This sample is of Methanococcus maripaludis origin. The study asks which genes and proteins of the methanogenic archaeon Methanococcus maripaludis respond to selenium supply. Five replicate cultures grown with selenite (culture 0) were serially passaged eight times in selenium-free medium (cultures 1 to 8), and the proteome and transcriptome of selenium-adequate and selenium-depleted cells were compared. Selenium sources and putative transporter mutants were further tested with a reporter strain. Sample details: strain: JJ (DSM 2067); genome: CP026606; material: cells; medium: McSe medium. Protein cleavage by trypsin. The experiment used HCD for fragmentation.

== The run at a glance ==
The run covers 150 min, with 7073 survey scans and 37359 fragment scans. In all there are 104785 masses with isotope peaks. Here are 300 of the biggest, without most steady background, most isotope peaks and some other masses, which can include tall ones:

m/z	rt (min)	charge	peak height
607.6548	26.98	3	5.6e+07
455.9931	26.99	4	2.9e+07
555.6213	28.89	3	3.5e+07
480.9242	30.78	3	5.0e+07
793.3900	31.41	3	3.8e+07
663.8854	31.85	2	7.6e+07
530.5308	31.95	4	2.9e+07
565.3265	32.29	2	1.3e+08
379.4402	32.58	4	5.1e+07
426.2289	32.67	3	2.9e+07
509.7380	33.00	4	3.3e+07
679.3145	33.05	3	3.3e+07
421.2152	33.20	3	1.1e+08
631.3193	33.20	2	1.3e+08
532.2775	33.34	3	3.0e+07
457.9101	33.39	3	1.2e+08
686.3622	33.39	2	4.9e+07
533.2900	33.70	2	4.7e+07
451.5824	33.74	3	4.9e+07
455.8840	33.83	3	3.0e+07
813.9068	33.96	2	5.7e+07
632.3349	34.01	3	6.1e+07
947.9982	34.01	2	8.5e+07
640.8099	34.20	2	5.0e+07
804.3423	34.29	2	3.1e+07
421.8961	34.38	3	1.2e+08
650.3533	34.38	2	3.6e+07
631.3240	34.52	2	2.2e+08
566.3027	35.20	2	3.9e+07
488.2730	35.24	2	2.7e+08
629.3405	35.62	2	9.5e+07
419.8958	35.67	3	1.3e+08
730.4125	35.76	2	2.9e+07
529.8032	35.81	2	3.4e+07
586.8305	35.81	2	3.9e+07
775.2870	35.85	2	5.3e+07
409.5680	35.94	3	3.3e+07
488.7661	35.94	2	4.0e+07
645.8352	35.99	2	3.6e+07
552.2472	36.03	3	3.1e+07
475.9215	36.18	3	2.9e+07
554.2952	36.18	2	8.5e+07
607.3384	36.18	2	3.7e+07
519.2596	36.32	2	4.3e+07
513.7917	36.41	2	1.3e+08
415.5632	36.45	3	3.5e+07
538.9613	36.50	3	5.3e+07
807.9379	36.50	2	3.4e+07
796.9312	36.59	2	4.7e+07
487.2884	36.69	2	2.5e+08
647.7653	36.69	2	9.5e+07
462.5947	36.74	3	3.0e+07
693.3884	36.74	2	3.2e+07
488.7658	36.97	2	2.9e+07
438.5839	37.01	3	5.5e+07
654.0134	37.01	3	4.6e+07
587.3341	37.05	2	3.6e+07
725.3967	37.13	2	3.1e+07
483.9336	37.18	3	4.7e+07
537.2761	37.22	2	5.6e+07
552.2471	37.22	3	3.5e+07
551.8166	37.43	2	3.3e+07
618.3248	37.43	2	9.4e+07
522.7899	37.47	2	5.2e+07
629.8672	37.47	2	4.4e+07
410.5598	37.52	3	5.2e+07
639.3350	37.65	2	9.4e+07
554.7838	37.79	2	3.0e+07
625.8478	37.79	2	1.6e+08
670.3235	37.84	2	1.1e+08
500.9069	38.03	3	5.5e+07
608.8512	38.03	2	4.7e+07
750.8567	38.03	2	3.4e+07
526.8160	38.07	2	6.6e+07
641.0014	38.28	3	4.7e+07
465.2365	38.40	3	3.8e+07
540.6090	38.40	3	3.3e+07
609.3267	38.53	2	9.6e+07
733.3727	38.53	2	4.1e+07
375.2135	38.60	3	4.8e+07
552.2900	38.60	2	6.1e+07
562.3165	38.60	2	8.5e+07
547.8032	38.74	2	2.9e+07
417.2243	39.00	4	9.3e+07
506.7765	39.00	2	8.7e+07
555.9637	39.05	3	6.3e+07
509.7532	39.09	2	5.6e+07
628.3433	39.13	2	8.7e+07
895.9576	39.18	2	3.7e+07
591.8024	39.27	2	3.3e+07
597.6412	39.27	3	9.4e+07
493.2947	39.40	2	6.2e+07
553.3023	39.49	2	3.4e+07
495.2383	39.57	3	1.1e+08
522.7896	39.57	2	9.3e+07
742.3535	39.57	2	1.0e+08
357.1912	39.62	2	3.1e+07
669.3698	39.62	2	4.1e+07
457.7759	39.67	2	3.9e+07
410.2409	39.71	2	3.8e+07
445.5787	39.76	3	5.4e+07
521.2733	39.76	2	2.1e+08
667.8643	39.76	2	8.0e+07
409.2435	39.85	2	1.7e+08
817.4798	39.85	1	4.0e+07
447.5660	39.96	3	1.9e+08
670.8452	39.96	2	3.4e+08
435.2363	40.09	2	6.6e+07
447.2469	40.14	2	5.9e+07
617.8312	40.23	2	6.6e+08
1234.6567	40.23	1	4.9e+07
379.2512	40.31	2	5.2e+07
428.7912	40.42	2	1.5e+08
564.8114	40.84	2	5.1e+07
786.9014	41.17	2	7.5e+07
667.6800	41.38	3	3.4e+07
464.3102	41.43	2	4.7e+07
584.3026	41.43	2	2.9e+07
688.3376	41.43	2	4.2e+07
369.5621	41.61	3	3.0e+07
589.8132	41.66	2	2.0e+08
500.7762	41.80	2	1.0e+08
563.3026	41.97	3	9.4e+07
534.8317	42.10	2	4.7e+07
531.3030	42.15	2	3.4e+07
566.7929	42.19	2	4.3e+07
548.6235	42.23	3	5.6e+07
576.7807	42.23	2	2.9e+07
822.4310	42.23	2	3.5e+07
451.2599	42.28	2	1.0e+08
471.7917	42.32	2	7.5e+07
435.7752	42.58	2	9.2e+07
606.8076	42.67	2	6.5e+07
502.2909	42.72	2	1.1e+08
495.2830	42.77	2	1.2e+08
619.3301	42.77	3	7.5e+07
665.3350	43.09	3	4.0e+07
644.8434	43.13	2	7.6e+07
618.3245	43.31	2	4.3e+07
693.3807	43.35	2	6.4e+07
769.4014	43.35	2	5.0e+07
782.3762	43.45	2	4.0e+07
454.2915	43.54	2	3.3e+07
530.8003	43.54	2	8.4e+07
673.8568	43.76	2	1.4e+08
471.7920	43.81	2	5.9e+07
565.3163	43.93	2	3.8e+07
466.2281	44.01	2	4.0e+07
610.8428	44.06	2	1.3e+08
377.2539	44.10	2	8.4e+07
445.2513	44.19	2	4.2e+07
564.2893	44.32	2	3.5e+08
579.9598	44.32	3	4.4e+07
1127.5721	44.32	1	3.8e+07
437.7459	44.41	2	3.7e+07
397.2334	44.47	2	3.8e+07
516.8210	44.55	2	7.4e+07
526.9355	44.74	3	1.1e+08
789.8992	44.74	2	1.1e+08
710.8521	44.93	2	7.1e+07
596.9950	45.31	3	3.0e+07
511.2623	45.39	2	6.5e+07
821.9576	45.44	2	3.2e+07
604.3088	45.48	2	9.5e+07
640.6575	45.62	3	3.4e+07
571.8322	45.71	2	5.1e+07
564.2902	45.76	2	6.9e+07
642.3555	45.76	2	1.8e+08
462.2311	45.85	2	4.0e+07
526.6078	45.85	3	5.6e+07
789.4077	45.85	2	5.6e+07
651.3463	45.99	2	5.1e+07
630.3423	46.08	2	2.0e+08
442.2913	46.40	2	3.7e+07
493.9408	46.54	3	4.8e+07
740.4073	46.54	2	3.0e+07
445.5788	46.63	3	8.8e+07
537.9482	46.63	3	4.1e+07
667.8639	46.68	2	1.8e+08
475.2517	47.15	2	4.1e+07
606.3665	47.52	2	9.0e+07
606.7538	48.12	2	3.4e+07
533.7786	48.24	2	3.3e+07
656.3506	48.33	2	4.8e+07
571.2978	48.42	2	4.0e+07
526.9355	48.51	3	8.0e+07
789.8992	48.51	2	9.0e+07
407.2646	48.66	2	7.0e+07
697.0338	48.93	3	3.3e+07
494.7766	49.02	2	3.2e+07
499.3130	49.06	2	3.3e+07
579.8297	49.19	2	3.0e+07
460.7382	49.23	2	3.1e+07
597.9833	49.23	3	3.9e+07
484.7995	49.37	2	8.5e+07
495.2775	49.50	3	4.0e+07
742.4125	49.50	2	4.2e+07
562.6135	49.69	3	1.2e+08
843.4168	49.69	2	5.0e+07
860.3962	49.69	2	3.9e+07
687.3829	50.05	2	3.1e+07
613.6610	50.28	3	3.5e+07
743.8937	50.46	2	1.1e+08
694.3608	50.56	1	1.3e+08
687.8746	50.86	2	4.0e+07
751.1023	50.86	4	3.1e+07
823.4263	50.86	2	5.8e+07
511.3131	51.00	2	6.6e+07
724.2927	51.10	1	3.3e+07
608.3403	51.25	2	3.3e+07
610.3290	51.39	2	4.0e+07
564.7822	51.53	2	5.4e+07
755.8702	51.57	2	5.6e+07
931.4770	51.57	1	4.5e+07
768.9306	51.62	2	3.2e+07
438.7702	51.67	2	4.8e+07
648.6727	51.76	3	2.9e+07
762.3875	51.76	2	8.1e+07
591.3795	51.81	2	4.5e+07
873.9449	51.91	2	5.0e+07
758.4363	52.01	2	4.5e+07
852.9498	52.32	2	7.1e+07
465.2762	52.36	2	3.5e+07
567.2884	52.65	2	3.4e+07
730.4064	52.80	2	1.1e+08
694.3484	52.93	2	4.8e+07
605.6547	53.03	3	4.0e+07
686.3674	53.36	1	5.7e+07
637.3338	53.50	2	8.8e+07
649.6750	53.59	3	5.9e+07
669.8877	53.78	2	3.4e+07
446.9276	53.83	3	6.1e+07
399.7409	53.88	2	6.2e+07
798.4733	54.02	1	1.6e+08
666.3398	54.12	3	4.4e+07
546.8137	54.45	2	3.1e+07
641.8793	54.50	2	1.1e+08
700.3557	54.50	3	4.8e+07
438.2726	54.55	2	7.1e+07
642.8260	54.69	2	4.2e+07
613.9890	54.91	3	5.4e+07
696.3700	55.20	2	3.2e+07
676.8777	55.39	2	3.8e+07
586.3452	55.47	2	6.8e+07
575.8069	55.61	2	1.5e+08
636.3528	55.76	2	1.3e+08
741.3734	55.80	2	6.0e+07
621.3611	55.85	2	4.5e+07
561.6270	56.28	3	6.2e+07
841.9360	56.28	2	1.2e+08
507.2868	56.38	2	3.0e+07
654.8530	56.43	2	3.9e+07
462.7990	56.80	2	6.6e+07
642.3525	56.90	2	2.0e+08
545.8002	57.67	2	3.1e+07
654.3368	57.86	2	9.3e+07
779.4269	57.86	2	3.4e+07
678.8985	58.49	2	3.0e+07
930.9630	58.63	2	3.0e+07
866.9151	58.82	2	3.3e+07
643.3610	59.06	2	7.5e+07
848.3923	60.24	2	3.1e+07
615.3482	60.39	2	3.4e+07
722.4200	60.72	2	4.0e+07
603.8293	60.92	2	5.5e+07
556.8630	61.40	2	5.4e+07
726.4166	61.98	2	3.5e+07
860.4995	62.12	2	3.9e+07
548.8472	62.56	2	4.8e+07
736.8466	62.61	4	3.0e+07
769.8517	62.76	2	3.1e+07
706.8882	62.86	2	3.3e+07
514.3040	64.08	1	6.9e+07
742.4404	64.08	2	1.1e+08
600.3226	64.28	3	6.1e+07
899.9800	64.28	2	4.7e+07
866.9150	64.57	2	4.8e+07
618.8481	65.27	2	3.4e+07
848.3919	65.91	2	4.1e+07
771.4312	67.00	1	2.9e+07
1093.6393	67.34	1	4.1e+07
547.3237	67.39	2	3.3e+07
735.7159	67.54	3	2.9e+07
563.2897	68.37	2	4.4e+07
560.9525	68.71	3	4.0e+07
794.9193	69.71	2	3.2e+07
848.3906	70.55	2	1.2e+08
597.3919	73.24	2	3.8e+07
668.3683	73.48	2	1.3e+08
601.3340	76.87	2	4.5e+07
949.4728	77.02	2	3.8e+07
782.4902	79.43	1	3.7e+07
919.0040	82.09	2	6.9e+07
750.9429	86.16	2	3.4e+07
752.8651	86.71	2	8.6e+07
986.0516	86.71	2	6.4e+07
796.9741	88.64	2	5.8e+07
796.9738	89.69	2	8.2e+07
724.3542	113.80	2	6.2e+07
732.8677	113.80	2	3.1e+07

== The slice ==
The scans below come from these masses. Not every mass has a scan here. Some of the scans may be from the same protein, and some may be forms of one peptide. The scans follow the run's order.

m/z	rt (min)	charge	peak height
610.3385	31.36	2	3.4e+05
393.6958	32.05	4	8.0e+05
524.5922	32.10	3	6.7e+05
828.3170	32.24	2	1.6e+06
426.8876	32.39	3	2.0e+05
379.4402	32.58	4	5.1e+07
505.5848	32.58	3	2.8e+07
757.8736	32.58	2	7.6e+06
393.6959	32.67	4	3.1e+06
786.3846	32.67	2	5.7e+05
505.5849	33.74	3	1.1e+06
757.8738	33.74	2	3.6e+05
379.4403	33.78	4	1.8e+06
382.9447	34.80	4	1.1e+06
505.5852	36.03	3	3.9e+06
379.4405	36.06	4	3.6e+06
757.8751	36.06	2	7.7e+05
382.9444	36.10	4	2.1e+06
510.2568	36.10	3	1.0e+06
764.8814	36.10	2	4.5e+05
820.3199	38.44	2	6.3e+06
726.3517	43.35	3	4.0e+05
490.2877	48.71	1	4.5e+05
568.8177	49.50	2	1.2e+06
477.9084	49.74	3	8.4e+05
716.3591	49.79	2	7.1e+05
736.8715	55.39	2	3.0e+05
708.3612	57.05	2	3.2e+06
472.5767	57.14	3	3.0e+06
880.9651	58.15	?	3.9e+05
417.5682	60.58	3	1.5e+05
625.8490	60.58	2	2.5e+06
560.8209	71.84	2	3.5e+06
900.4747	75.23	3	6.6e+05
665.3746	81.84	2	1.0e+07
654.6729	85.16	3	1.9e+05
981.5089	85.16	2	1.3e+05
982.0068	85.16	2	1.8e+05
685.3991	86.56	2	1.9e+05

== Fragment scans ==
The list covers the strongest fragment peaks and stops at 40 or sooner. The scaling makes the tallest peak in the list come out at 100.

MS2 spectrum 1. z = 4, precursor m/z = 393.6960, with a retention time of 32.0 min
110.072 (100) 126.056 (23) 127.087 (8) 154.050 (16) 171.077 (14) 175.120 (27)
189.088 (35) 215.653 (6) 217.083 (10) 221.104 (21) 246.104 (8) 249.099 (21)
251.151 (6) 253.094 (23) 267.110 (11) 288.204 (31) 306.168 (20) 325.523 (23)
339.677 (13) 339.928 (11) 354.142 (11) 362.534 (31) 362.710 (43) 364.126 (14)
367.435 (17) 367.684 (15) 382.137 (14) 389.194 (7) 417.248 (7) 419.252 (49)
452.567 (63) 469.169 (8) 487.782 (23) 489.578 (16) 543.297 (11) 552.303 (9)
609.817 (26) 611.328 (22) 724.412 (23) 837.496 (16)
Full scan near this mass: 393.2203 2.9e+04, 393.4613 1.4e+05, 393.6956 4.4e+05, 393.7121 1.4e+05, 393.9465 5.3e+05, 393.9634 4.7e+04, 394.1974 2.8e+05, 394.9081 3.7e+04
Match: SEHDEHLIH(+57.02)EIR
P(correct): 90%
Source protein: Coenzyme F420-reducing hydrogenase, gamma subunit (vhuG, A0A2L1CAY6)
Matched peaks:
- 110.072: immonium H
- 175.120: y1
- 189.088: a2
- 217.083: b2
- 249.099: internal-EH-18
- 251.151: internal-HL
- 253.094: internal-HD
- 267.110: internal-EH
- 288.204: y2
- 306.168: y4^2
- 325.523: y7^3
- 339.677: y10^4
- 339.928: y10^4 iso1
- 354.142: b3
- 362.710: y5^2
- 364.126: internal-EHD-18
- 382.137: internal-EHD
- 389.194: prec-18^4
- 417.248: y3
- 419.252: y6^2
- 452.567: y10^3
- 469.169: b4
- 487.782: y7^2
- 543.297: y8-18^2
- 552.303: y8^2
- 609.817: y9^2
- 611.328: y4
- 724.412: y5
- 837.496: y6

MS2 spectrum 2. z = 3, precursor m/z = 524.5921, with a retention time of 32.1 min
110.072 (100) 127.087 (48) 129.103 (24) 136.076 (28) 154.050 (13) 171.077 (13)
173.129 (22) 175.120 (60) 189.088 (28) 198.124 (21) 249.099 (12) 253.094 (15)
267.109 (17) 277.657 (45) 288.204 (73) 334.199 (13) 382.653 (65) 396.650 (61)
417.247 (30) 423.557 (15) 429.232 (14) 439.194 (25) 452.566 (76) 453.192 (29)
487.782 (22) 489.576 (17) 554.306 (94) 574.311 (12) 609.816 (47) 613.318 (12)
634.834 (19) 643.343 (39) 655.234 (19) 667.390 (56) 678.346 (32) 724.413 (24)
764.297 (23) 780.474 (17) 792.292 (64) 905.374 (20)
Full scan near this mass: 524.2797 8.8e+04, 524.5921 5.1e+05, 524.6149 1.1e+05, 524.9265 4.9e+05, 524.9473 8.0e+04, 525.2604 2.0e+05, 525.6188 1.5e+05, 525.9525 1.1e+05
Same neutral mass as scan 1, at another charge and at about the same time. A modification may sit on another residue here, which would move the fragments between the two sites. Recurring here: scan 1's y1, y2, y3, y7^2, y9^2 and y10^3.
Match: SEHDEH(+57.02)LIHEIR
P(correct): 55%
Close rivals: SEHDE(+57.02)HLIHEIR (confidence 10%); SEHD(+57.02)EHLIHEIR (confidence 5%)
Source protein: Coenzyme F420-reducing hydrogenase, gamma subunit (vhuG, A0A2L1CAY6), if the peptide is right
Matched peaks, taking the likeliest candidate:
- 110.072: immonium H
- 175.120: y1
- 189.088: a2
- 249.099: internal-EH-18
- 253.094: internal-HD
- 267.109: internal-EH
- 277.657: y4^2
- 288.204: y2
- 334.199: y5^2
- 396.650: b6^2
- 417.247: y3
- 452.566: y10^3
- 453.192: b7^2
- 487.782: y7^2
- 554.306: y4
- 609.816: y9^2
- 667.390: y5
- 678.346: y10^2
- 764.297: a6
- 780.474: y6
- 792.292: b6
- 905.374: b7

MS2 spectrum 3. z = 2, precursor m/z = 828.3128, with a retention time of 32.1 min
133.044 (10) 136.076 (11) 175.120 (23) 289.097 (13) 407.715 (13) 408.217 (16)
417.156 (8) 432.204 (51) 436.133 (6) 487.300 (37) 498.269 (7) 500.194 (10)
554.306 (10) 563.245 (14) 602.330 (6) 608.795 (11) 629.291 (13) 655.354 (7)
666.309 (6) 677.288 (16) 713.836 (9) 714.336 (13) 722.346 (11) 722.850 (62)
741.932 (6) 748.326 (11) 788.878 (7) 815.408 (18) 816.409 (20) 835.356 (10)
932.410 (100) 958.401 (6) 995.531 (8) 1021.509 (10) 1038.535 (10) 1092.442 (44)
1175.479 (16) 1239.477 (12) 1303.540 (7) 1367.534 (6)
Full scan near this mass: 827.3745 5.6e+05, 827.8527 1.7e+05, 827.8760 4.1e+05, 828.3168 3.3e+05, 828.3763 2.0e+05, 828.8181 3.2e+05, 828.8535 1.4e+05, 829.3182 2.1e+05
Match: AGC(+57.02)GAM(+15.99)C(+57.02)PSANMPC(+57.02)R
P(correct): 90%
Source protein: Coenzyme F420-reducing hydrogenase, gamma subunit (vhuG, A0A2L1CAY6)
Matched peaks:
- 133.044: immonium C(cam)
- 175.120: y1
- 289.097: b3
- 417.156: b5
- 432.204: y3
- 436.133: internal-C(+57.02)GAM(+15.99)
- 500.194: b6-64
- 563.245: y4
- 677.288: y5
- 748.326: y6
- 835.356: y7
- 932.410: y8
- 1092.442: y9
- 1175.479: y10-64
- 1239.477: y10
- 1303.540: y12-64
- 1367.534: y12

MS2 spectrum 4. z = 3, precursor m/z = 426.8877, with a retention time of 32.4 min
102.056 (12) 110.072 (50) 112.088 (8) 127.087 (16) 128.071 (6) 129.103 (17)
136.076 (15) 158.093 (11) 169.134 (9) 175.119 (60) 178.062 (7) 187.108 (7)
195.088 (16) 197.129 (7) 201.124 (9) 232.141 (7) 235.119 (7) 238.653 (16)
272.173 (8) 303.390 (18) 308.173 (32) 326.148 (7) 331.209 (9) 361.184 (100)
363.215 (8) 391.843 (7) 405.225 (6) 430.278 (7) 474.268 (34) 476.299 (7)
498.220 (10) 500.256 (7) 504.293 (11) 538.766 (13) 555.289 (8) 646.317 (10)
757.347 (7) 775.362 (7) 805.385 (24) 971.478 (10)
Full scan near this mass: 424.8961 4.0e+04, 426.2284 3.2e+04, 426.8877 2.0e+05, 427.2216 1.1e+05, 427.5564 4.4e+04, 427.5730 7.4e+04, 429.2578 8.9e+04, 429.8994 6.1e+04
Match: LGHPVEGDIGER
P(correct): 99%
Source protein: Phosphoribosylformylglycinamidine cyclo-ligase (HNP87_000854, A0A7J9PRC7)
Matched peaks:
- 102.056: immonium E
- 110.072: immonium H
- 112.088: immonium R-17
- 158.093: y1-17
- 169.134: internal-PV-28
- 175.119: y1
- 195.088: internal-GH
- 197.129: internal-PV
- 235.119: internal-HP
- 308.173: b3
- 361.184: y3
- 405.225: b4
- 474.268: y4
- 476.299: a5
- 498.220: internal-PVEGD
- 504.293: b5
- 646.317: y6
- 757.347: y7-18
- 775.362: y7
- 805.385: b8
- 971.478: y9

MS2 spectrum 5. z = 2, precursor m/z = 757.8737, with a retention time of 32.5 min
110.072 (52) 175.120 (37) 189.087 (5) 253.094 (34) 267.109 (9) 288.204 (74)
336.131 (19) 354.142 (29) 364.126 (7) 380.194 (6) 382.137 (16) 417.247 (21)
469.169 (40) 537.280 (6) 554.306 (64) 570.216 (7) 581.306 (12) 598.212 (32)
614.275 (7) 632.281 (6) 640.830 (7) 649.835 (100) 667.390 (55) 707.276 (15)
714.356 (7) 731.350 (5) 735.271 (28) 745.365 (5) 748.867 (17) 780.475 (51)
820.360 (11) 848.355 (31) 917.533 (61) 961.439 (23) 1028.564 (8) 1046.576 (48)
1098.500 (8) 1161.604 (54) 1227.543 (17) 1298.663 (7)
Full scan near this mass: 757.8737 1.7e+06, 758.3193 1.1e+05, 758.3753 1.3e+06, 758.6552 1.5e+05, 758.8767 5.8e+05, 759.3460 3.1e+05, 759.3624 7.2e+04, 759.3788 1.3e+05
Compared with scan 1, the neutral mass is about 57.02 Da lighter. Recurring here: scan 1's b3, b4, y1, y2 and y3. Moved by the same mass, divided by the ion's charge: scan 1's y4 to 554.306, y5 to 667.390, y6 to 780.475, y9^2 to 581.306.
Match: SEHDEHLIHEIR
P(correct): 99%
Source protein: Coenzyme F420-reducing hydrogenase, gamma subunit (vhuG, A0A2L1CAY6)
Matched peaks:
- 110.072: immonium H
- 175.120: y1
- 189.087: a2
- 253.094: internal-HD
- 267.109: internal-EH
- 288.204: y2
- 336.131: b3-18
- 354.142: b3
- 364.126: internal-EHD-18
- 380.194: internal-EHL
- 382.137: internal-EHD
- 417.247: y3
- 469.169: b4
- 537.280: y4-17
- 554.306: y4
- 570.216: a5
- 581.306: y9^2
- 598.212: b5
- 614.275: b10^2
- 640.830: y10-18^2
- 649.835: y10^2
- 667.390: y5
- 707.276: a6
- 714.356: y11^2
- 735.271: b6
- 748.867: prec-18^2
- 780.475: y6
- 820.360: a7
- 848.355: b7
- 917.533: y7
- 961.439: b8
- 1028.564: y8-18
- 1046.576: y8
- 1098.500: b9
- 1161.604: y9
- 1227.543: b10
- 1298.663: y10

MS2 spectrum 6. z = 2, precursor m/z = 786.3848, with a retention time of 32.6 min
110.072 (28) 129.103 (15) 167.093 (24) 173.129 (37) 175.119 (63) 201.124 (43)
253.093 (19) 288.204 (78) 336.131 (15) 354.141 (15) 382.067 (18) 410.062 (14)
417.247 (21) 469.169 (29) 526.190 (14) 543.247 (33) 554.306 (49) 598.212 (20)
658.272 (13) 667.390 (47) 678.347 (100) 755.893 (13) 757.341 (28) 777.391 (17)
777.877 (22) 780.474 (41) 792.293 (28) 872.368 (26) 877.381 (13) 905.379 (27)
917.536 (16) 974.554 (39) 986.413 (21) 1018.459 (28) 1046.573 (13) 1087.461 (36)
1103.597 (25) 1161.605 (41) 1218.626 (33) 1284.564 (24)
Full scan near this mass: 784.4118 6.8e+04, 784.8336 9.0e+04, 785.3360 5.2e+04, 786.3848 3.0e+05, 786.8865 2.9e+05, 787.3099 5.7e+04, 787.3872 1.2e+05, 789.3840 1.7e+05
Same neutral mass as scan 1, in a different charge state. A modification may sit on another residue here, which would move the fragments between the two sites. The peaks in common include that scan's b3, b4, y1, y2 and y3.
Match: SEHDEH(+57.02)LIHEIR
P(correct): 70%
Source protein: Coenzyme F420-reducing hydrogenase, gamma subunit (vhuG, A0A2L1CAY6), if the peptide is right
Matched peaks:
- 110.072: immonium H
- 175.119: y1
- 253.093: internal-HD
- 288.204: y2
- 336.131: b3-18
- 354.141: b3
- 417.247: y3
- 469.169: b4
- 554.306: y4
- 598.212: b5
- 667.390: y5
- 678.347: y10^2
- 777.877: prec-17^2
- 780.474: y6
- 792.293: b6
- 877.381: a7
- 905.379: b7
- 974.554: y7
- 1018.459: b8
- 1103.597: y8
- 1218.626: y9
- 1284.564: b10

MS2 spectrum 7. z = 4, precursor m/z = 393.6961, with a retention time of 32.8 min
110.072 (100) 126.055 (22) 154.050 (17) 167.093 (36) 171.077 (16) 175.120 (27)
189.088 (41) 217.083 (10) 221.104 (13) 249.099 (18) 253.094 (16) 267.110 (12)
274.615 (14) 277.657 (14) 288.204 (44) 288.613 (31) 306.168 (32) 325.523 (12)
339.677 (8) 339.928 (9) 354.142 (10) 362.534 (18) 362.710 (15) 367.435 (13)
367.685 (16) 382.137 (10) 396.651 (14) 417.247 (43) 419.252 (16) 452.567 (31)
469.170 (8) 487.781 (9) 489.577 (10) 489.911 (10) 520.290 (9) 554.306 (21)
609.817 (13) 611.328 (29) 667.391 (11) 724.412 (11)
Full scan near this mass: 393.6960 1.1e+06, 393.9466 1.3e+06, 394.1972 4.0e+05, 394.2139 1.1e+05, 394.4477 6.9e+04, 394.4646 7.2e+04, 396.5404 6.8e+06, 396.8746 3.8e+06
The same precursor as scan 1. The peaks in common include scan 1's y5, y5^2, y6^2, y7^2, y7^3, y9^2, y10^3 and y10^4.
Match: SEHDEHLIH(+57.02)EIR
P(correct): 65%
Close rivals: SEHDEH(+57.02)LIHEIR (confidence 10%)
Source protein: Coenzyme F420-reducing hydrogenase, gamma subunit (vhuG, A0A2L1CAY6), if the peptide is right
Matched peaks, taking the likeliest candidate:
- 110.072: immonium H
- 175.120: y1
- 189.088: a2
- 217.083: b2
- 249.099: internal-EH-18
- 253.094: internal-HD
- 267.110: internal-EH
- 288.204: y2
- 306.168: y4^2
- 325.523: y7^3
- 339.677: y10^4
- 339.928: y10^4 iso1
- 354.142: b3
- 362.710: y5^2
- 382.137: internal-EHD
- 417.247: y3
- 419.252: y6^2
- 452.567: y10^3
- 469.170: b4
- 487.781: y7^2
- 609.817: y9^2
- 611.328: y4
- 724.412: y5

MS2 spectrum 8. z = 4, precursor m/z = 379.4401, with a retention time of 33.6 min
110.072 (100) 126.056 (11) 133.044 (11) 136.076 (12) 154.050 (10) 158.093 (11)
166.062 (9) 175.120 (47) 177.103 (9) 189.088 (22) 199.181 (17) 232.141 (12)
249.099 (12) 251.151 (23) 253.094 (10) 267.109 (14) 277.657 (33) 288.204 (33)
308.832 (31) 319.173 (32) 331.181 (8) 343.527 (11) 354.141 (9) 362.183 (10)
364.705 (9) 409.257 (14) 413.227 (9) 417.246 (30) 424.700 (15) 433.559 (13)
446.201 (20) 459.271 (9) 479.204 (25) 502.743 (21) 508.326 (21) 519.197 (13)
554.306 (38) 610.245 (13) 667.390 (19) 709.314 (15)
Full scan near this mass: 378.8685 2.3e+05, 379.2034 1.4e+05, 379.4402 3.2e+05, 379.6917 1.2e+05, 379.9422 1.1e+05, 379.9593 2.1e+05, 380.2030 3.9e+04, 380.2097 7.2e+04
The same neutral mass as scan 5, at another charge. The peaks in common include that scan's b3, y1, y2, y3, y4 and y5.
Match: SEHDEHLIHEIR
P(correct): 99%
Source protein: Coenzyme F420-reducing hydrogenase, gamma subunit (vhuG, A0A2L1CAY6)
Matched peaks:
- 110.072: immonium H
- 158.093: y1-17
- 175.120: y1
- 189.088: a2
- 249.099: internal-EH-18
- 251.151: internal-HL
- 253.094: internal-HD
- 267.109: internal-EH
- 277.657: y4^2
- 288.204: y2
- 354.141: b3
- 417.246: y3
- 433.559: y10^3
- 459.271: y7^2
- 519.197: internal-HDEH
- 554.306: y4
- 667.390: y5

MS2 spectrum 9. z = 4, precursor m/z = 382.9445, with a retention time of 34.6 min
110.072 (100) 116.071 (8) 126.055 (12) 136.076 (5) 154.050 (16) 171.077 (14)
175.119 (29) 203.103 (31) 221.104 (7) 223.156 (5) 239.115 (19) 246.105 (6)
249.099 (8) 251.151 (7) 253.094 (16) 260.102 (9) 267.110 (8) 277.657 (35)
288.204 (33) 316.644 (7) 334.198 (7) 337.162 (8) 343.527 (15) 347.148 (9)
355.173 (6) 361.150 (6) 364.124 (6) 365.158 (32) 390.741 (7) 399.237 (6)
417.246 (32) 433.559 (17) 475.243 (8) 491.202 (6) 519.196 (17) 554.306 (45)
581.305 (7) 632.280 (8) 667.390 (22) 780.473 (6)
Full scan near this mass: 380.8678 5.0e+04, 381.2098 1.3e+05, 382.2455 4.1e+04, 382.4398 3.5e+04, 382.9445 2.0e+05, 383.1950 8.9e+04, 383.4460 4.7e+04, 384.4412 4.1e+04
Against scan 5, the neutral mass is about 14.02 Da heavier. Shared peaks include that scan's y1, y2, y3, y4, y5, y6 and y9^2.
Match: SE(+14.02)HDEHLIHEIR
P(correct): 75%
Close rivals: SEHDE(+14.02)HLIHEIR (confidence 5%)
Source protein: Coenzyme F420-reducing hydrogenase, gamma subunit (vhuG, A0A2L1CAY6)
Matched peaks, taking the likeliest candidate:
- 110.072: immonium H
- 175.119: y1
- 203.103: a2
- 223.156: internal-HL-28
- 239.115: internal-EH-28
- 249.099: internal-EH-18
- 251.151: internal-HL
- 253.094: internal-HD
- 267.110: internal-EH
- 277.657: y4^2
- 288.204: y2
- 334.198: y5^2
- 390.741: y6^2
- 399.237: y3-18
- 417.246: y3
- 433.559: y10^3
- 519.196: internal-HDEH
- 554.306: y4
- 581.305: y9^2
- 667.390: y5
- 780.473: y6

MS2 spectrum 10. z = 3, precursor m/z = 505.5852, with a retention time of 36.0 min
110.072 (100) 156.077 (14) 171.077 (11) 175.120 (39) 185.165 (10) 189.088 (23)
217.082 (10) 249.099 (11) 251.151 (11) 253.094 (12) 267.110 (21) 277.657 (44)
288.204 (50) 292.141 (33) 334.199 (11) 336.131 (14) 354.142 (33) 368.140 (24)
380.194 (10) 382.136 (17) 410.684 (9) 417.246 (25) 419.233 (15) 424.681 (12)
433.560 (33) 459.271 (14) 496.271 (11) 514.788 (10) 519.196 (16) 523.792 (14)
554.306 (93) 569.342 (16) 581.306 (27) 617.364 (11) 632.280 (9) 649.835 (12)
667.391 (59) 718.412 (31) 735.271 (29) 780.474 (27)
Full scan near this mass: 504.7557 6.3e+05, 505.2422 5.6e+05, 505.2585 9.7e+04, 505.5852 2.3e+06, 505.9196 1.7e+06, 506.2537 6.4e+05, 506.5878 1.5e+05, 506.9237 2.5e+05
Same neutral mass as scan 5, in a different charge state, but 4 min later. Shared peaks include scan 5's y1, y2, y3, y4, y5, y6, y9^2 and y10^2.
Match: SEHDEHLIHEIR
P(correct): 99%
Source protein: Coenzyme F420-reducing hydrogenase, gamma subunit (vhuG, A0A2L1CAY6)
Matched peaks:
- 110.072: immonium H
- 175.120: y1
- 189.088: a2
- 217.082: b2
- 249.099: internal-EH-18
- 251.151: internal-HL
- 253.094: internal-HD
- 267.110: internal-EH
- 277.657: y4^2
- 288.204: y2
- 334.199: y5^2
- 336.131: b3-18
- 354.142: b3
- 368.140: b6^2
- 380.194: internal-EHL
- 382.136: internal-EHD
- 417.246: y3
- 424.681: b7^2
- 433.560: y10^3
- 459.271: y7^2
- 514.788: y8-18^2
- 519.196: internal-HDEH
- 523.792: y8^2
- 554.306: y4
- 581.306: y9^2
- 649.835: y10^2
- 667.391: y5
- 735.271: b6
- 780.474: y6

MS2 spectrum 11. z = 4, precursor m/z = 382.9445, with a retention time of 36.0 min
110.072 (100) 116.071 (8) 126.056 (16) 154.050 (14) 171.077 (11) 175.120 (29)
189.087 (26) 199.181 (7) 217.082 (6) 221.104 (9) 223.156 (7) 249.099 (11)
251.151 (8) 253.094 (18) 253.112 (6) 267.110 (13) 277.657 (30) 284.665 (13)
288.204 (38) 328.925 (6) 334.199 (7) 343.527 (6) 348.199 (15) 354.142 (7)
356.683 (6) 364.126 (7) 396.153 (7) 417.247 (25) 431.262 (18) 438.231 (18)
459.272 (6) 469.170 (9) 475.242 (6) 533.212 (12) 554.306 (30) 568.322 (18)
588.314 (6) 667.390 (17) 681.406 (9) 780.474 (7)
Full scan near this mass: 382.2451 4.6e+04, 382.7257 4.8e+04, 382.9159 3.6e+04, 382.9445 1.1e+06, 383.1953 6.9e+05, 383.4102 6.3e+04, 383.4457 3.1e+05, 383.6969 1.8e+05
Against scan 10, the neutral mass is about 14.02 Da heavier. Shared peaks include that scan's y2, y3, y4, y4^2, y5, y5^2, y6 and y7^2. Moved by the same mass, divided by the ion's charge: scan 10's y9^2 to 588.314, y10^3 to 438.231.
Match: SEHDE(+14.02)HLIHEIR
P(correct): 85%
Close rivals: SEHD(+14.02)EHLIHEIR (confidence 5%)
Source protein: Coenzyme F420-reducing hydrogenase, gamma subunit (vhuG, A0A2L1CAY6)
Matched peaks, taking the likeliest candidate:
- 110.072: immonium H
- 175.120: y1
- 189.087: a2
- 217.082: b2
- 223.156: internal-HL-28
- 249.099: internal-EH-18
- 251.151: internal-HL
- 253.094: internal-HD
- 267.110: internal-EH
- 277.657: y4^2
- 288.204: y2
- 328.925: y10^4
- 334.199: y5^2
- 354.142: b3
- 396.153: internal-HDE(+14.02)
- 417.247: y3
- 438.231: y10^3
- 459.272: y7^2
- 469.170: b4
- 533.212: internal-HDE(+14.02)H
- 554.306: y4
- 588.314: y9^2
- 667.390: y5
- 780.474: y6

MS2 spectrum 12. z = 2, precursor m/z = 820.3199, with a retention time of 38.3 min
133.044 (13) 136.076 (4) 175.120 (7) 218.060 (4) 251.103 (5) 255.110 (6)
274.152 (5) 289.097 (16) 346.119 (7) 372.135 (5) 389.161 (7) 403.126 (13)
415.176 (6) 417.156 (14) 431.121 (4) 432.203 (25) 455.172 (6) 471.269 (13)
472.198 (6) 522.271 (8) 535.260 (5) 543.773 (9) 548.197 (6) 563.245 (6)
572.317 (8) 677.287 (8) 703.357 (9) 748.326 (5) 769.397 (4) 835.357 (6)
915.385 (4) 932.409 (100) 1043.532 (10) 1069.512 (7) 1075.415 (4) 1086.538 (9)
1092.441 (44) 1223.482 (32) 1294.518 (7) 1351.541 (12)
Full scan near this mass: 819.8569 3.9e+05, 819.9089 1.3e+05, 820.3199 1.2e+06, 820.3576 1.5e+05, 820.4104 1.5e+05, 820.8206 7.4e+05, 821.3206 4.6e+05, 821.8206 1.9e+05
Compared with scan 3, the neutral mass is about 15.99 Da lighter. The peaks in common include scan 3's y1, y3, y4, y5, y6, y7, y8 and y9. Shifted by that mass: that scan's y10 to 1223.482, y12 to 1351.541.
Match: AGC(+57.02)GAMC(+57.02)PSANMPC(+57.02)R
P(correct): 99%
Source protein: Coenzyme F420-reducing hydrogenase, gamma subunit (vhuG, A0A2L1CAY6)
Matched peaks:
- 133.044: immonium C(cam)
- 175.120: y1
- 218.060: internal-GC(+57.02)
- 289.097: b3
- 346.119: b4
- 389.161: a5
- 415.176: y3-17
- 417.156: b5
- 432.203: y3
- 548.197: b6
- 563.245: y4
- 677.287: y5
- 748.326: y6
- 835.357: y7
- 915.385: y8-17
- 932.409: y8
- 1075.415: y9-17
- 1092.441: y9
- 1223.482: y10
- 1294.518: y11
- 1351.541: y12

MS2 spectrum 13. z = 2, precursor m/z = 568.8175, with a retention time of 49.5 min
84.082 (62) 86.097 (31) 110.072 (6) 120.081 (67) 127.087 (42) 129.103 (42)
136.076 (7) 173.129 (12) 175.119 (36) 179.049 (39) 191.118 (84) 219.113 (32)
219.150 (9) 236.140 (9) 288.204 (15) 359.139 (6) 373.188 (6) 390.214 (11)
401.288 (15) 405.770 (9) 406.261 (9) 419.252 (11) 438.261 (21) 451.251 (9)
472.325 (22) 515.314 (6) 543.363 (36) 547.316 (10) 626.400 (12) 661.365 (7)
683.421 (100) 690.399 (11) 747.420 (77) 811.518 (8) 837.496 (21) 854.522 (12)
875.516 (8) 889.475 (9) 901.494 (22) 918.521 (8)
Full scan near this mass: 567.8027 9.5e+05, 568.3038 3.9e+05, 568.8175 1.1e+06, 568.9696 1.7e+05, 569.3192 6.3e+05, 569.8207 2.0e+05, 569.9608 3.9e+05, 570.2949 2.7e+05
Match: AFK(+43.01)GM(+15.99)AAILR
P(correct): 85%
Source protein: Peptide chain release factor subunit 1 (prf1, P61731)
Matched peaks:
- 86.097: immonium L/I
- 120.081: immonium F
- 175.119: y1
- 191.118: a2
- 219.113: b2
- 288.204: y2
- 373.188: b3-17
- 390.214: b3
- 401.288: y3
- 451.251: y8-17^2
- 472.325: y4
- 543.363: y5
- 626.400: y6-64
- 683.421: y7-64
- 690.399: y6
- 747.420: y7
- 854.522: y8-64
- 901.494: y8-17
- 918.521: y8

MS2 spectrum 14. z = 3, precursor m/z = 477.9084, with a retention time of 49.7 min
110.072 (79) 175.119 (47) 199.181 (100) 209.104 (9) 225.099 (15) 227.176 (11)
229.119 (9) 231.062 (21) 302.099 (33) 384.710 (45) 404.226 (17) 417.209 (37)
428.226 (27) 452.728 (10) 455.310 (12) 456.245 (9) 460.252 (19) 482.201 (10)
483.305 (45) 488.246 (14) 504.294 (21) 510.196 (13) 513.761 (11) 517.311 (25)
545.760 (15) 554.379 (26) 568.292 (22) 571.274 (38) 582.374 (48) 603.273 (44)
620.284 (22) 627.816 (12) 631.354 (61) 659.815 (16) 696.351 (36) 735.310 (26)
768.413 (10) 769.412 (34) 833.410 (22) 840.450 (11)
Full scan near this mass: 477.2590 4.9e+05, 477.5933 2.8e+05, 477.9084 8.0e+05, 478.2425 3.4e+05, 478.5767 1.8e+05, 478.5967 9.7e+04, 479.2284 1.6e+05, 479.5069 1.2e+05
Match: LIDDAAHQFM(+15.99)VR
P(correct): 99%
Source protein: Peptide chain release factor subunit 1 (prf1, P61731)
Matched peaks:
- 110.072: immonium H
- 175.119: y1
- 199.181: a2
- 209.104: internal-AH
- 227.176: b2
- 229.119: internal-ID
- 231.062: internal-DD
- 302.099: internal-DDA
- 417.209: y6^2
- 452.728: y7^2
- 456.245: y8-64^2
- 488.246: y8^2
- 504.294: y4-64
- 513.761: y9-64^2
- 545.760: y9^2
- 568.292: y4
- 571.274: y10-64^2
- 603.273: y10^2
- 627.816: y11-64^2
- 659.815: y11^2
- 696.351: y5
- 769.412: y6-64
- 833.410: y6
- 840.450: y7-64
Apparently also in the isolation window: RIAAAVLDC(+57.02)GIDR, 3+, precursor 477.26. Ions: y4 460.252, b5 483.305, b6 582.374, y5 620.284, y6 735.310

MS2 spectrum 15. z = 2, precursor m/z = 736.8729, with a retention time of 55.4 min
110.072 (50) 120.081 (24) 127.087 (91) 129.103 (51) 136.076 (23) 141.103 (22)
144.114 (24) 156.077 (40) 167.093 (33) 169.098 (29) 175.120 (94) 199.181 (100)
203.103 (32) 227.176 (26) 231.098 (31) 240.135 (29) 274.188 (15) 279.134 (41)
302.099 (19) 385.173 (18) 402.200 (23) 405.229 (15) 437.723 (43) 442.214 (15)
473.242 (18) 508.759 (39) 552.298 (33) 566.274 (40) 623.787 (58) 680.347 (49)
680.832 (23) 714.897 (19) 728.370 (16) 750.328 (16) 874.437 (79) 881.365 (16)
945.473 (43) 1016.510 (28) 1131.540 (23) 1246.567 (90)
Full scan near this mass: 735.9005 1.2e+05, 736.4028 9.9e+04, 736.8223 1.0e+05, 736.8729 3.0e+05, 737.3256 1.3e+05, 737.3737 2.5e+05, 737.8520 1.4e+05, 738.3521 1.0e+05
Compared with scan 14, the neutral mass is about 41.03 Da heavier. Recurring here: that scan's b2 and y1. Moved by the same mass, divided by the ion's charge: that scan's y6 to 874.437, y6^2 to 437.723, y7^2 to 473.242, y8^2 to 508.759, y9^2 to 566.274.
Match: LIDDAAH(+57.02)QFMVR
P(correct): 75%
Source protein: Peptide chain release factor subunit 1 (prf1, P61731), if the peptide is right
Matched peaks:
- 110.072: immonium H
- 120.081: immonium F
- 175.120: y1
- 199.181: a2
- 227.176: b2
- 274.188: y2
- 302.099: internal-DDA
- 405.229: y3
- 437.723: y6^2
- 473.242: y7^2
- 508.759: y8^2
- 552.298: y4
- 566.274: y9^2
- 623.787: y10^2
- 874.437: y6
- 945.473: y7
- 1016.510: y8
- 1131.540: y9
- 1246.567: y10

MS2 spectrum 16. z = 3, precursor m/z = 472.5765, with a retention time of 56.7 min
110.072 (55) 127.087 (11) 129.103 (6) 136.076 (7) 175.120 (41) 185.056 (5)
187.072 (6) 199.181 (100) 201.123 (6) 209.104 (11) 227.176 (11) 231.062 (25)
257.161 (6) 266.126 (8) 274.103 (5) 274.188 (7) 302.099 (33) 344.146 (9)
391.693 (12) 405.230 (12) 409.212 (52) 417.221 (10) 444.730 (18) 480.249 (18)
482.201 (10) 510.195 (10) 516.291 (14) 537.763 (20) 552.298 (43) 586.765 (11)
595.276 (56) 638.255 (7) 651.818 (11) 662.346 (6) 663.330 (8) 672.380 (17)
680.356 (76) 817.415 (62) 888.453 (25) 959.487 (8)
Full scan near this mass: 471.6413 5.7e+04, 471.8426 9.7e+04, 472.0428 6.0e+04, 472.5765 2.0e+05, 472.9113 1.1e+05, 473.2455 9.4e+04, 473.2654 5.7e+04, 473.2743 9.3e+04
Compared with scan 14, this peptide measures about 16.00 Da lighter. Recurring here: scan 14's b2 and y1. Shifted by that mass, divided by the ion's charge: scan 14's y4 to 552.298, y5 to 680.356, y6 to 817.415, y6^2 to 409.212, y7^2 to 444.730.
Match: LIDDAAHQFMVR
P(correct): 99%
Source protein: Peptide chain release factor subunit 1 (prf1, P61731)
Matched peaks:
- 110.072: immonium H
- 175.120: y1
- 187.072: internal-DA
- 199.181: a2
- 209.104: internal-AH
- 227.176: b2
- 231.062: internal-DD
- 257.161: y2-17
- 266.126: internal-HQ
- 274.188: y2
- 302.099: internal-DDA
- 344.146: internal-IDD
- 405.230: y3
- 409.212: y6^2
- 444.730: y7^2
- 480.249: y8^2
- 537.763: y9^2
- 552.298: y4
- 586.765: y10-17^2
- 595.276: y10^2
- 651.818: y11^2
- 663.330: y5-17
- 680.356: y5
- 817.415: y6
- 888.453: y7
- 959.487: y8

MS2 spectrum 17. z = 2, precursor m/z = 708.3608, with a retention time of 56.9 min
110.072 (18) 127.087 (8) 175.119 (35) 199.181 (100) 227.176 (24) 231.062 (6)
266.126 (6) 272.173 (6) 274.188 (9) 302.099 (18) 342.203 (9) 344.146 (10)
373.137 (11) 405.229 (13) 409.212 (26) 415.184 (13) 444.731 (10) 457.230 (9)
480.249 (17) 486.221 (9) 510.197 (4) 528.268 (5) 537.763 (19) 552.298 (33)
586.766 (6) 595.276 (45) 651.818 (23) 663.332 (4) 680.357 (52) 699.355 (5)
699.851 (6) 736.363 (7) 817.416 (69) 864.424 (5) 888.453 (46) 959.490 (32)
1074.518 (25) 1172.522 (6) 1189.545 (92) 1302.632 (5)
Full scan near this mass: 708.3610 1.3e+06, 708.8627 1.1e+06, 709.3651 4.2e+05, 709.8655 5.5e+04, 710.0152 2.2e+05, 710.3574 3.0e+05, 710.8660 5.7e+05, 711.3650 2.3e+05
The same neutral mass as scan 16, in a different charge state and at about the same time. The peaks in common include scan 16's y6^2, y7, y7^2, y8, y8^2, y9^2, y10^2 and y11^2.
Match: LIDDAAHQFMVR
P(correct): 99%
Source protein: Peptide chain release factor subunit 1 (prf1, P61731)
Matched peaks:
- 110.072: immonium H
- 175.119: y1
- 199.181: a2
- 227.176: b2
- 231.062: internal-DD
- 266.126: internal-HQ
- 274.188: y2
- 302.099: internal-DDA
- 342.203: b3
- 344.146: internal-IDD
- 373.137: internal-DDAA
- 405.229: y3
- 409.212: y6^2
- 415.184: internal-IDDA
- 444.731: y7^2
- 457.230: b4
- 480.249: y8^2
- 528.268: b5
- 537.763: y9^2
- 552.298: y4
- 586.766: y10-17^2
- 595.276: y10^2
- 651.818: y11^2
- 663.332: y5-17
- 680.357: y5
- 699.355: prec-18^2
- 699.851: prec-17^2
- 736.363: b7
- 817.416: y6
- 864.424: b8
- 888.453: y7
- 959.490: y8
- 1074.518: y9
- 1172.522: y10-17
- 1189.545: y10
- 1302.632: y11

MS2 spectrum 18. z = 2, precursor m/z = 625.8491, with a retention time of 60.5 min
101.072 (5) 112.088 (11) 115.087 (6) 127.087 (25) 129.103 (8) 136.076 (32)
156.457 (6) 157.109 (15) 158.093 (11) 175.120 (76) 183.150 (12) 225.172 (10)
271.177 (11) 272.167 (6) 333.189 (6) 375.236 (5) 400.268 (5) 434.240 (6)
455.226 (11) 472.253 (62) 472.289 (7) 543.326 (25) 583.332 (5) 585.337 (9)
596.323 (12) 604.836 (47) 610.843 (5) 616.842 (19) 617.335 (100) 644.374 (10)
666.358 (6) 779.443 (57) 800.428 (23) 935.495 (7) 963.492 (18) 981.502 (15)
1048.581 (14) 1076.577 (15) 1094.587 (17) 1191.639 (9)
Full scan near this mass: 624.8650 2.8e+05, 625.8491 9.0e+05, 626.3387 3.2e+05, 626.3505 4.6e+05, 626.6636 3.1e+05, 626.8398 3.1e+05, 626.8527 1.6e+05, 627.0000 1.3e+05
Match: RLSDISQYLR
P(correct): 99%
Source protein: Peptide chain release factor subunit 1 (prf1, P61731)
Matched peaks:
- 101.072: immonium Q
- 112.088: immonium R-17
- 136.076: immonium Y
- 157.109: y1-18
- 158.093: y1-17
- 175.120: y1
- 271.177: y2-17
- 434.240: y3-17
- 455.226: b4-17
- 472.253: b4
- 585.337: b5
- 616.842: prec-18^2
- 617.335: prec-17^2
- 666.358: y5
- 779.443: y6
- 800.428: b7
- 935.495: a8
- 963.492: b8
- 981.502: y8
- 1048.581: a9
- 1076.577: b9
- 1094.587: y9

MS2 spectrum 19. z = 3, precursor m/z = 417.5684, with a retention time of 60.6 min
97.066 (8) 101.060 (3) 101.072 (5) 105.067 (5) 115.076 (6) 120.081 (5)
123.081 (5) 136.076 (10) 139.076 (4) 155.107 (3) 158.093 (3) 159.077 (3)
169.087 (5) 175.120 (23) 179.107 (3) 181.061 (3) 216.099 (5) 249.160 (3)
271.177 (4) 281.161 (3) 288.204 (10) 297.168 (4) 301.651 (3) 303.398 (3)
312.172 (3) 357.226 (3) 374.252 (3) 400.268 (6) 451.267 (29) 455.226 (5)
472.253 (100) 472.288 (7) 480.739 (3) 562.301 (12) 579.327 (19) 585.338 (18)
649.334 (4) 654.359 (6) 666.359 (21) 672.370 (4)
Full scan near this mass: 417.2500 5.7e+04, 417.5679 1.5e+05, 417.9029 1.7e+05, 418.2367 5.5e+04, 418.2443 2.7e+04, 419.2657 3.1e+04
Same neutral mass as scan 18, at another charge and at about the same time. Recurring here: scan 18's b4, b5, y1 and y5.
Match: RLSDISQYLR
P(correct): 99%
Source protein: Peptide chain release factor subunit 1 (prf1, P61731)
Matched peaks:
- 101.072: immonium Q
- 136.076: immonium Y
- 158.093: y1-17
- 175.120: y1
- 216.099: internal-SQ
- 271.177: y2-17
- 288.204: y2
- 357.226: b3
- 451.267: y3
- 455.226: b4-17
- 472.253: b4
- 562.301: y4-17
- 579.327: y4
- 585.338: b5
- 649.334: y5-17
- 654.359: b6-18
- 666.359: y5
- 672.370: b6

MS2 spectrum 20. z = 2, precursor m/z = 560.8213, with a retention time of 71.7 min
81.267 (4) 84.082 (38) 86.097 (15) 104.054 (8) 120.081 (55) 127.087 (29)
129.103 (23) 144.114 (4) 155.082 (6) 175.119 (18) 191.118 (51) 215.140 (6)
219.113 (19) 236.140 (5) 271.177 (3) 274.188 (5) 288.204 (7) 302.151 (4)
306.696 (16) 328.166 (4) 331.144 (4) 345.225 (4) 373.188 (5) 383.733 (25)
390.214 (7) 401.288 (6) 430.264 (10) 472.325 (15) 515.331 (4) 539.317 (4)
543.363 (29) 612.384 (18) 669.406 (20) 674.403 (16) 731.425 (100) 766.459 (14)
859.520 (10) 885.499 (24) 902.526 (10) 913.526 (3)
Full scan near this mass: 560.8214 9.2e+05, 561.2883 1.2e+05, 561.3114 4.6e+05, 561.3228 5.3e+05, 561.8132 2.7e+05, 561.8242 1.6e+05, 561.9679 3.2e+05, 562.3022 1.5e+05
Against scan 13, this peptide measures about 15.99 Da lighter. The peaks in common include that scan's b2, b3, y1, y2, y3, y4 and y5. Shifted by that mass: scan 13's y6 to 674.403, y7 to 731.425, y8 to 902.526.
Match: AFK(+43.01)GMAAILR
P(correct): 90%
Source protein: Peptide chain release factor subunit 1 (prf1, P61731)
Matched peaks:
- 86.097: immonium L/I
- 104.054: immonium M
- 120.081: immonium F
- 175.119: y1
- 191.118: a2
- 219.113: b2
- 271.177: y2-17
- 288.204: y2
- 331.144: internal-GMAA
- 373.188: b3-17
- 390.214: b3
- 401.288: y3
- 472.325: y4
- 543.363: y5
- 674.403: y6
- 731.425: y7
- 885.499: y8-17
- 902.526: y8

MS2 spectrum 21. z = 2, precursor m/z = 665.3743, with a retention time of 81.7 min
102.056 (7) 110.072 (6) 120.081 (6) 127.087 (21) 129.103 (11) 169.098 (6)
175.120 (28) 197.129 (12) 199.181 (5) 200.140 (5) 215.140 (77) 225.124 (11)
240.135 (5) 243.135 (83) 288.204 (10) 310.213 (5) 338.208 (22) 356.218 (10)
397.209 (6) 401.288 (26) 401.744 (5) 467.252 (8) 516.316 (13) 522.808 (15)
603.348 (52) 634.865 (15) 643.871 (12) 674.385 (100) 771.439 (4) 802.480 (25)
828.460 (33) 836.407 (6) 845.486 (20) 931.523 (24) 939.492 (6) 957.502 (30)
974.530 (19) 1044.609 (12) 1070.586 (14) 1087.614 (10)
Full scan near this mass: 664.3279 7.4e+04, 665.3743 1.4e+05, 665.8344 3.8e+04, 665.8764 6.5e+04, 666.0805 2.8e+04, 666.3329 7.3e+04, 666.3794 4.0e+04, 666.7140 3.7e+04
Match: ELLD(+57.02)KASDLLR
P(correct): 75%
Source protein: Peptide chain release factor subunit 1 (prf1, P61731), if the peptide is right
Matched peaks:
- 102.056: a1
- 175.120: y1
- 200.140: internal-KA
- 215.140: a2
- 225.124: b2-18
- 243.135: b2
- 288.204: y2
- 338.208: b3-18
- 356.218: b3
- 401.288: y3
- 401.744: y7^2
- 516.316: y4
- 603.348: y5
- 674.385: y6
- 802.480: y7
- 957.502: y8-17
- 974.530: y8
- 1070.586: y9-17
- 1087.614: y9

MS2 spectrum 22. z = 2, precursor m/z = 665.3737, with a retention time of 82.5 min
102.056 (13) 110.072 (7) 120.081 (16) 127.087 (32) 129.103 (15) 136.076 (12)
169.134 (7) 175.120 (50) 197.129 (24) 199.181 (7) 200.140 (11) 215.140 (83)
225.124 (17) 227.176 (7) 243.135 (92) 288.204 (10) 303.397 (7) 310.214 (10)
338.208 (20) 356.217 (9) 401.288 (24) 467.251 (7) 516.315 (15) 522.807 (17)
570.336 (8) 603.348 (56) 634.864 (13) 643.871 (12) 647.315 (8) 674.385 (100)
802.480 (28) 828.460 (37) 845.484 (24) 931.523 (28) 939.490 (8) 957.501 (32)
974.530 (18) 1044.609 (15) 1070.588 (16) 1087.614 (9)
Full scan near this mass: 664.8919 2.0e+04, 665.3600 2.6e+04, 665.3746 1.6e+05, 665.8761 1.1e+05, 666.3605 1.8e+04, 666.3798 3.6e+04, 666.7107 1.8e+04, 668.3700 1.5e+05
Match: ELLD(+57.02)KASDLLR
P(correct): 75%
Source protein: Peptide chain release factor subunit 1 (prf1, P61731), if the peptide is right
Matched peaks:
- 102.056: a1
- 175.120: y1
- 199.181: internal-LL-28
- 200.140: internal-KA
- 215.140: a2
- 225.124: b2-18
- 227.176: internal-LL
- 243.135: b2
- 288.204: y2
- 338.208: b3-18
- 356.217: b3
- 401.288: y3
- 516.315: y4
- 603.348: y5
- 674.385: y6
- 802.480: y7
- 957.501: y8-17
- 974.530: y8
- 1070.588: y9-17
- 1087.614: y9

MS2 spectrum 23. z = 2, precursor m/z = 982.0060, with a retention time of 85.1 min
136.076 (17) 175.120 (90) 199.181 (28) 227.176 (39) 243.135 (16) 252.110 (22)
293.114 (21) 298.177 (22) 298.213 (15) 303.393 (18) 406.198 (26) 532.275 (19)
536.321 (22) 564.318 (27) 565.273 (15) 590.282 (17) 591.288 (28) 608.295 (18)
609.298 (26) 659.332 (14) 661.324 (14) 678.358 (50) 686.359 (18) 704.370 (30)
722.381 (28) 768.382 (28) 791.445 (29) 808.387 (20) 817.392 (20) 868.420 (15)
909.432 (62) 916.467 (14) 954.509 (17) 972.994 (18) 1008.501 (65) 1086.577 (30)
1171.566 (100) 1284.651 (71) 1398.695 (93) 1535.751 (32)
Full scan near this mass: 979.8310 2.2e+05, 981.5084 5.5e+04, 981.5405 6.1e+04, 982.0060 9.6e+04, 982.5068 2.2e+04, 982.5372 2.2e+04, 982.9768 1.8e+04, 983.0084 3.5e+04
Match: LLAEHNLYVTFEEIDR at M+1
P(correct): 99%
Source protein: tRNA-guanine(15) transglycosylase (tgtA, Q6LZL5)
Matched peaks:
- 136.076: immonium Y
- 175.120: y1
- 199.181: a2
- 227.176: b2
- 243.135: internal-EI
- 252.110: internal-HN
- 298.213: b3
- 532.275: y4
- 536.321: a5
- 564.318: b5
- 661.324: y5
- 678.358: b6
- 768.382: y12^2
- 791.445: b7
- 808.387: y6
- 868.420: y14^2
- 909.432: y7
- 954.509: b8
- 972.994: prec-17^2
- 1008.501: y8
- 1171.566: y9
- 1284.651: y10
- 1398.695: y11
- 1535.751: y12

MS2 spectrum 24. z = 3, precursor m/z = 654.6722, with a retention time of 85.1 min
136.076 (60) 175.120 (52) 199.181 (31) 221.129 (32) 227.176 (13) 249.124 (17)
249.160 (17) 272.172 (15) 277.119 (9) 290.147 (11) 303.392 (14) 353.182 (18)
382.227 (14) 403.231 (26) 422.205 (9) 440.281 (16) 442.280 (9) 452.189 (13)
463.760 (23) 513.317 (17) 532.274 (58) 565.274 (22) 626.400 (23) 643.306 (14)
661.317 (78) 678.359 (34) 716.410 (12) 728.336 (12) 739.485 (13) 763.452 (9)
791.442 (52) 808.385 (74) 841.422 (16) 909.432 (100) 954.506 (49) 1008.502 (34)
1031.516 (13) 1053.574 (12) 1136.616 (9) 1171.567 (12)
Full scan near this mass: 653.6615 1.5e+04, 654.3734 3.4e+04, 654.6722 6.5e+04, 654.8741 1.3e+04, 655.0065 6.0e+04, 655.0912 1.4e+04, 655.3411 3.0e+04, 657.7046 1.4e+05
Match: LLAEHNLYVTFEEIDR
P(correct): 99%
Source protein: tRNA-guanine(15) transglycosylase (tgtA, Q6LZL5)
Matched peaks:
- 136.076: immonium Y
- 175.120: y1
- 199.181: a2
- 221.129: internal-TF-28
- 227.176: b2
- 249.124: internal-TF
- 277.119: internal-FE
- 290.147: y2
- 403.231: y3
- 452.189: internal-AEHN
- 532.274: y4
- 643.306: y5-18
- 661.317: y5
- 678.359: b6
- 763.452: a7
- 791.442: b7
- 808.385: y6
- 909.432: y7
- 954.506: b8
- 1008.502: y8
- 1053.574: b9
- 1136.616: b10-18
- 1171.567: y9

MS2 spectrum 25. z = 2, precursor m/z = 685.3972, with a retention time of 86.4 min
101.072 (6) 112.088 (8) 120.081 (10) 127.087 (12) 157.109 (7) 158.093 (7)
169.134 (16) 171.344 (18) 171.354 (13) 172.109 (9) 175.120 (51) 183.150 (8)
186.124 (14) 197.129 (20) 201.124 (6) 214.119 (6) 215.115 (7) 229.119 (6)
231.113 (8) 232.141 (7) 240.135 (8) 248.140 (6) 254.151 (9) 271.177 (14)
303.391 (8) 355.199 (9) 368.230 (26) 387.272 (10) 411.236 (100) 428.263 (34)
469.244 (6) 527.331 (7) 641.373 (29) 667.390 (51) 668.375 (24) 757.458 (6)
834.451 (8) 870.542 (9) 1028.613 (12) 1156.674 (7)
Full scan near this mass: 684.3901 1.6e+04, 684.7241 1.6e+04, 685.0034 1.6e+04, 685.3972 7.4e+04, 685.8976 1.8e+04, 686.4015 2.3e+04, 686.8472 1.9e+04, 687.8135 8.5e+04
Match: NVQSAIEVILQR
P(correct): 90%
Source protein: Peptide chain release factor subunit 1 (prf1, P61731)
Matched peaks:
- 101.072: immonium Q
- 112.088: immonium R-17
- 157.109: y1-18
- 158.093: y1-17
- 175.120: y1
- 186.124: a2
- 214.119: b2
- 757.458: y6
- 870.542: y7
- 1028.613: y9
- 1156.674: y10

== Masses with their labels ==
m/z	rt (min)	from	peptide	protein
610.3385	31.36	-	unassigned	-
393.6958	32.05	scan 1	SEHDEHLIH(+57.02)EIR	vhuG
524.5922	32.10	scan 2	SEHDEH(+57.02)LIHEIR (uncertain)	vhuG, if the peptide is right
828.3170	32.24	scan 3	AGC(+57.02)GAM(+15.99)C(+57.02)PSANMPC(+57.02)R	vhuG
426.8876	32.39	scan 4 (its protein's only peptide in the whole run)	LGHPVEGDIGER	Phosphoribosylformylglycinamidine cyclo-ligase (A0A7J9PRC7) (rests on one peptide)
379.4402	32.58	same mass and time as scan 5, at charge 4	SEHDEHLIHEIR	vhuG
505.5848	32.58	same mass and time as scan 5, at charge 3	SEHDEHLIHEIR	vhuG
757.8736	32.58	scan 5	SEHDEHLIHEIR	vhuG
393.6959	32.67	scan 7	SEHDEHLIH(+57.02)EIR (uncertain)	vhuG, if the peptide is right
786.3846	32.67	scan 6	SEHDEH(+57.02)LIHEIR (uncertain)	vhuG, if the peptide is right
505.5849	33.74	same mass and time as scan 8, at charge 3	SEHDEHLIHEIR	vhuG
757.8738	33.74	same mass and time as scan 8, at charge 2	SEHDEHLIHEIR	vhuG
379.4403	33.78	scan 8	SEHDEHLIHEIR	vhuG
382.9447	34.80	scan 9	SE(+14.02)HDEHLIHEIR (site uncertain)	vhuG
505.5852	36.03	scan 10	SEHDEHLIHEIR	vhuG
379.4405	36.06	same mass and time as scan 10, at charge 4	SEHDEHLIHEIR	vhuG
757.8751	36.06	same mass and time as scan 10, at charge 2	SEHDEHLIHEIR	vhuG
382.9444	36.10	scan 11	SEHDE(+14.02)HLIHEIR (site uncertain)	vhuG
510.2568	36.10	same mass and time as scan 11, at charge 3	SEHDE(+14.02)HLIHEIR (site uncertain)	vhuG
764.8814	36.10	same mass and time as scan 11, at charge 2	SEHDE(+14.02)HLIHEIR (site uncertain)	vhuG
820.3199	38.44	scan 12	AGC(+57.02)GAMC(+57.02)PSANMPC(+57.02)R	vhuG
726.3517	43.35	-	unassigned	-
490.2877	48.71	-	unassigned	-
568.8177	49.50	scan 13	AFK(+43.01)GM(+15.99)AAILR	prf1
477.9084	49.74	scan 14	LIDDAAHQFM(+15.99)VR	prf1
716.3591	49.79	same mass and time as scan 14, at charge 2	LIDDAAHQFM(+15.99)VR	prf1
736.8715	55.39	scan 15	LIDDAAH(+57.02)QFMVR (uncertain)	prf1, if the peptide is right
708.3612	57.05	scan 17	LIDDAAHQFMVR	prf1
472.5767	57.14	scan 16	LIDDAAHQFMVR	prf1
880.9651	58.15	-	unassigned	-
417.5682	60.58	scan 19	RLSDISQYLR	prf1
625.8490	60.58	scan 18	RLSDISQYLR	prf1
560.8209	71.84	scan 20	AFK(+43.01)GMAAILR	prf1
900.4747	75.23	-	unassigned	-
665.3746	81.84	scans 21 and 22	ELLD(+57.02)KASDLLR (uncertain)	prf1, if the peptide is right
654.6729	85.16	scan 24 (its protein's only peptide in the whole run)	LLAEHNLYVTFEEIDR	tgtA (rests on one peptide)
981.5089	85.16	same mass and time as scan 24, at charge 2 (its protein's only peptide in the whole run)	LLAEHNLYVTFEEIDR	tgtA (rests on one peptide)
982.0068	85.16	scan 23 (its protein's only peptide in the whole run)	LLAEHNLYVTFEEIDR at M+1	tgtA (rests on one peptide)
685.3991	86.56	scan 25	NVQSAIEVILQR	prf1

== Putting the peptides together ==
- Scans 1, 3, 5, 8, 9, 10, 11 and 12: 2 peptides of Coenzyme F420-reducing hydrogenase, gamma subunit (vhuG, A0A2L1CAY6). These scans cover residues 64-75 and 220-234 of its 288 residues. Scans 2, 6 and 7 may belong here too.
- Scans 13, 14, 16, 17, 18, 19, 20 and 25: 4 peptides of Peptide chain release factor subunit 1 (prf1, P61731). These scans cover residues 39-48, 65-76, 189-200 and 407-416 of its 419 residues. Scans 15, 21 and 22 may belong here too.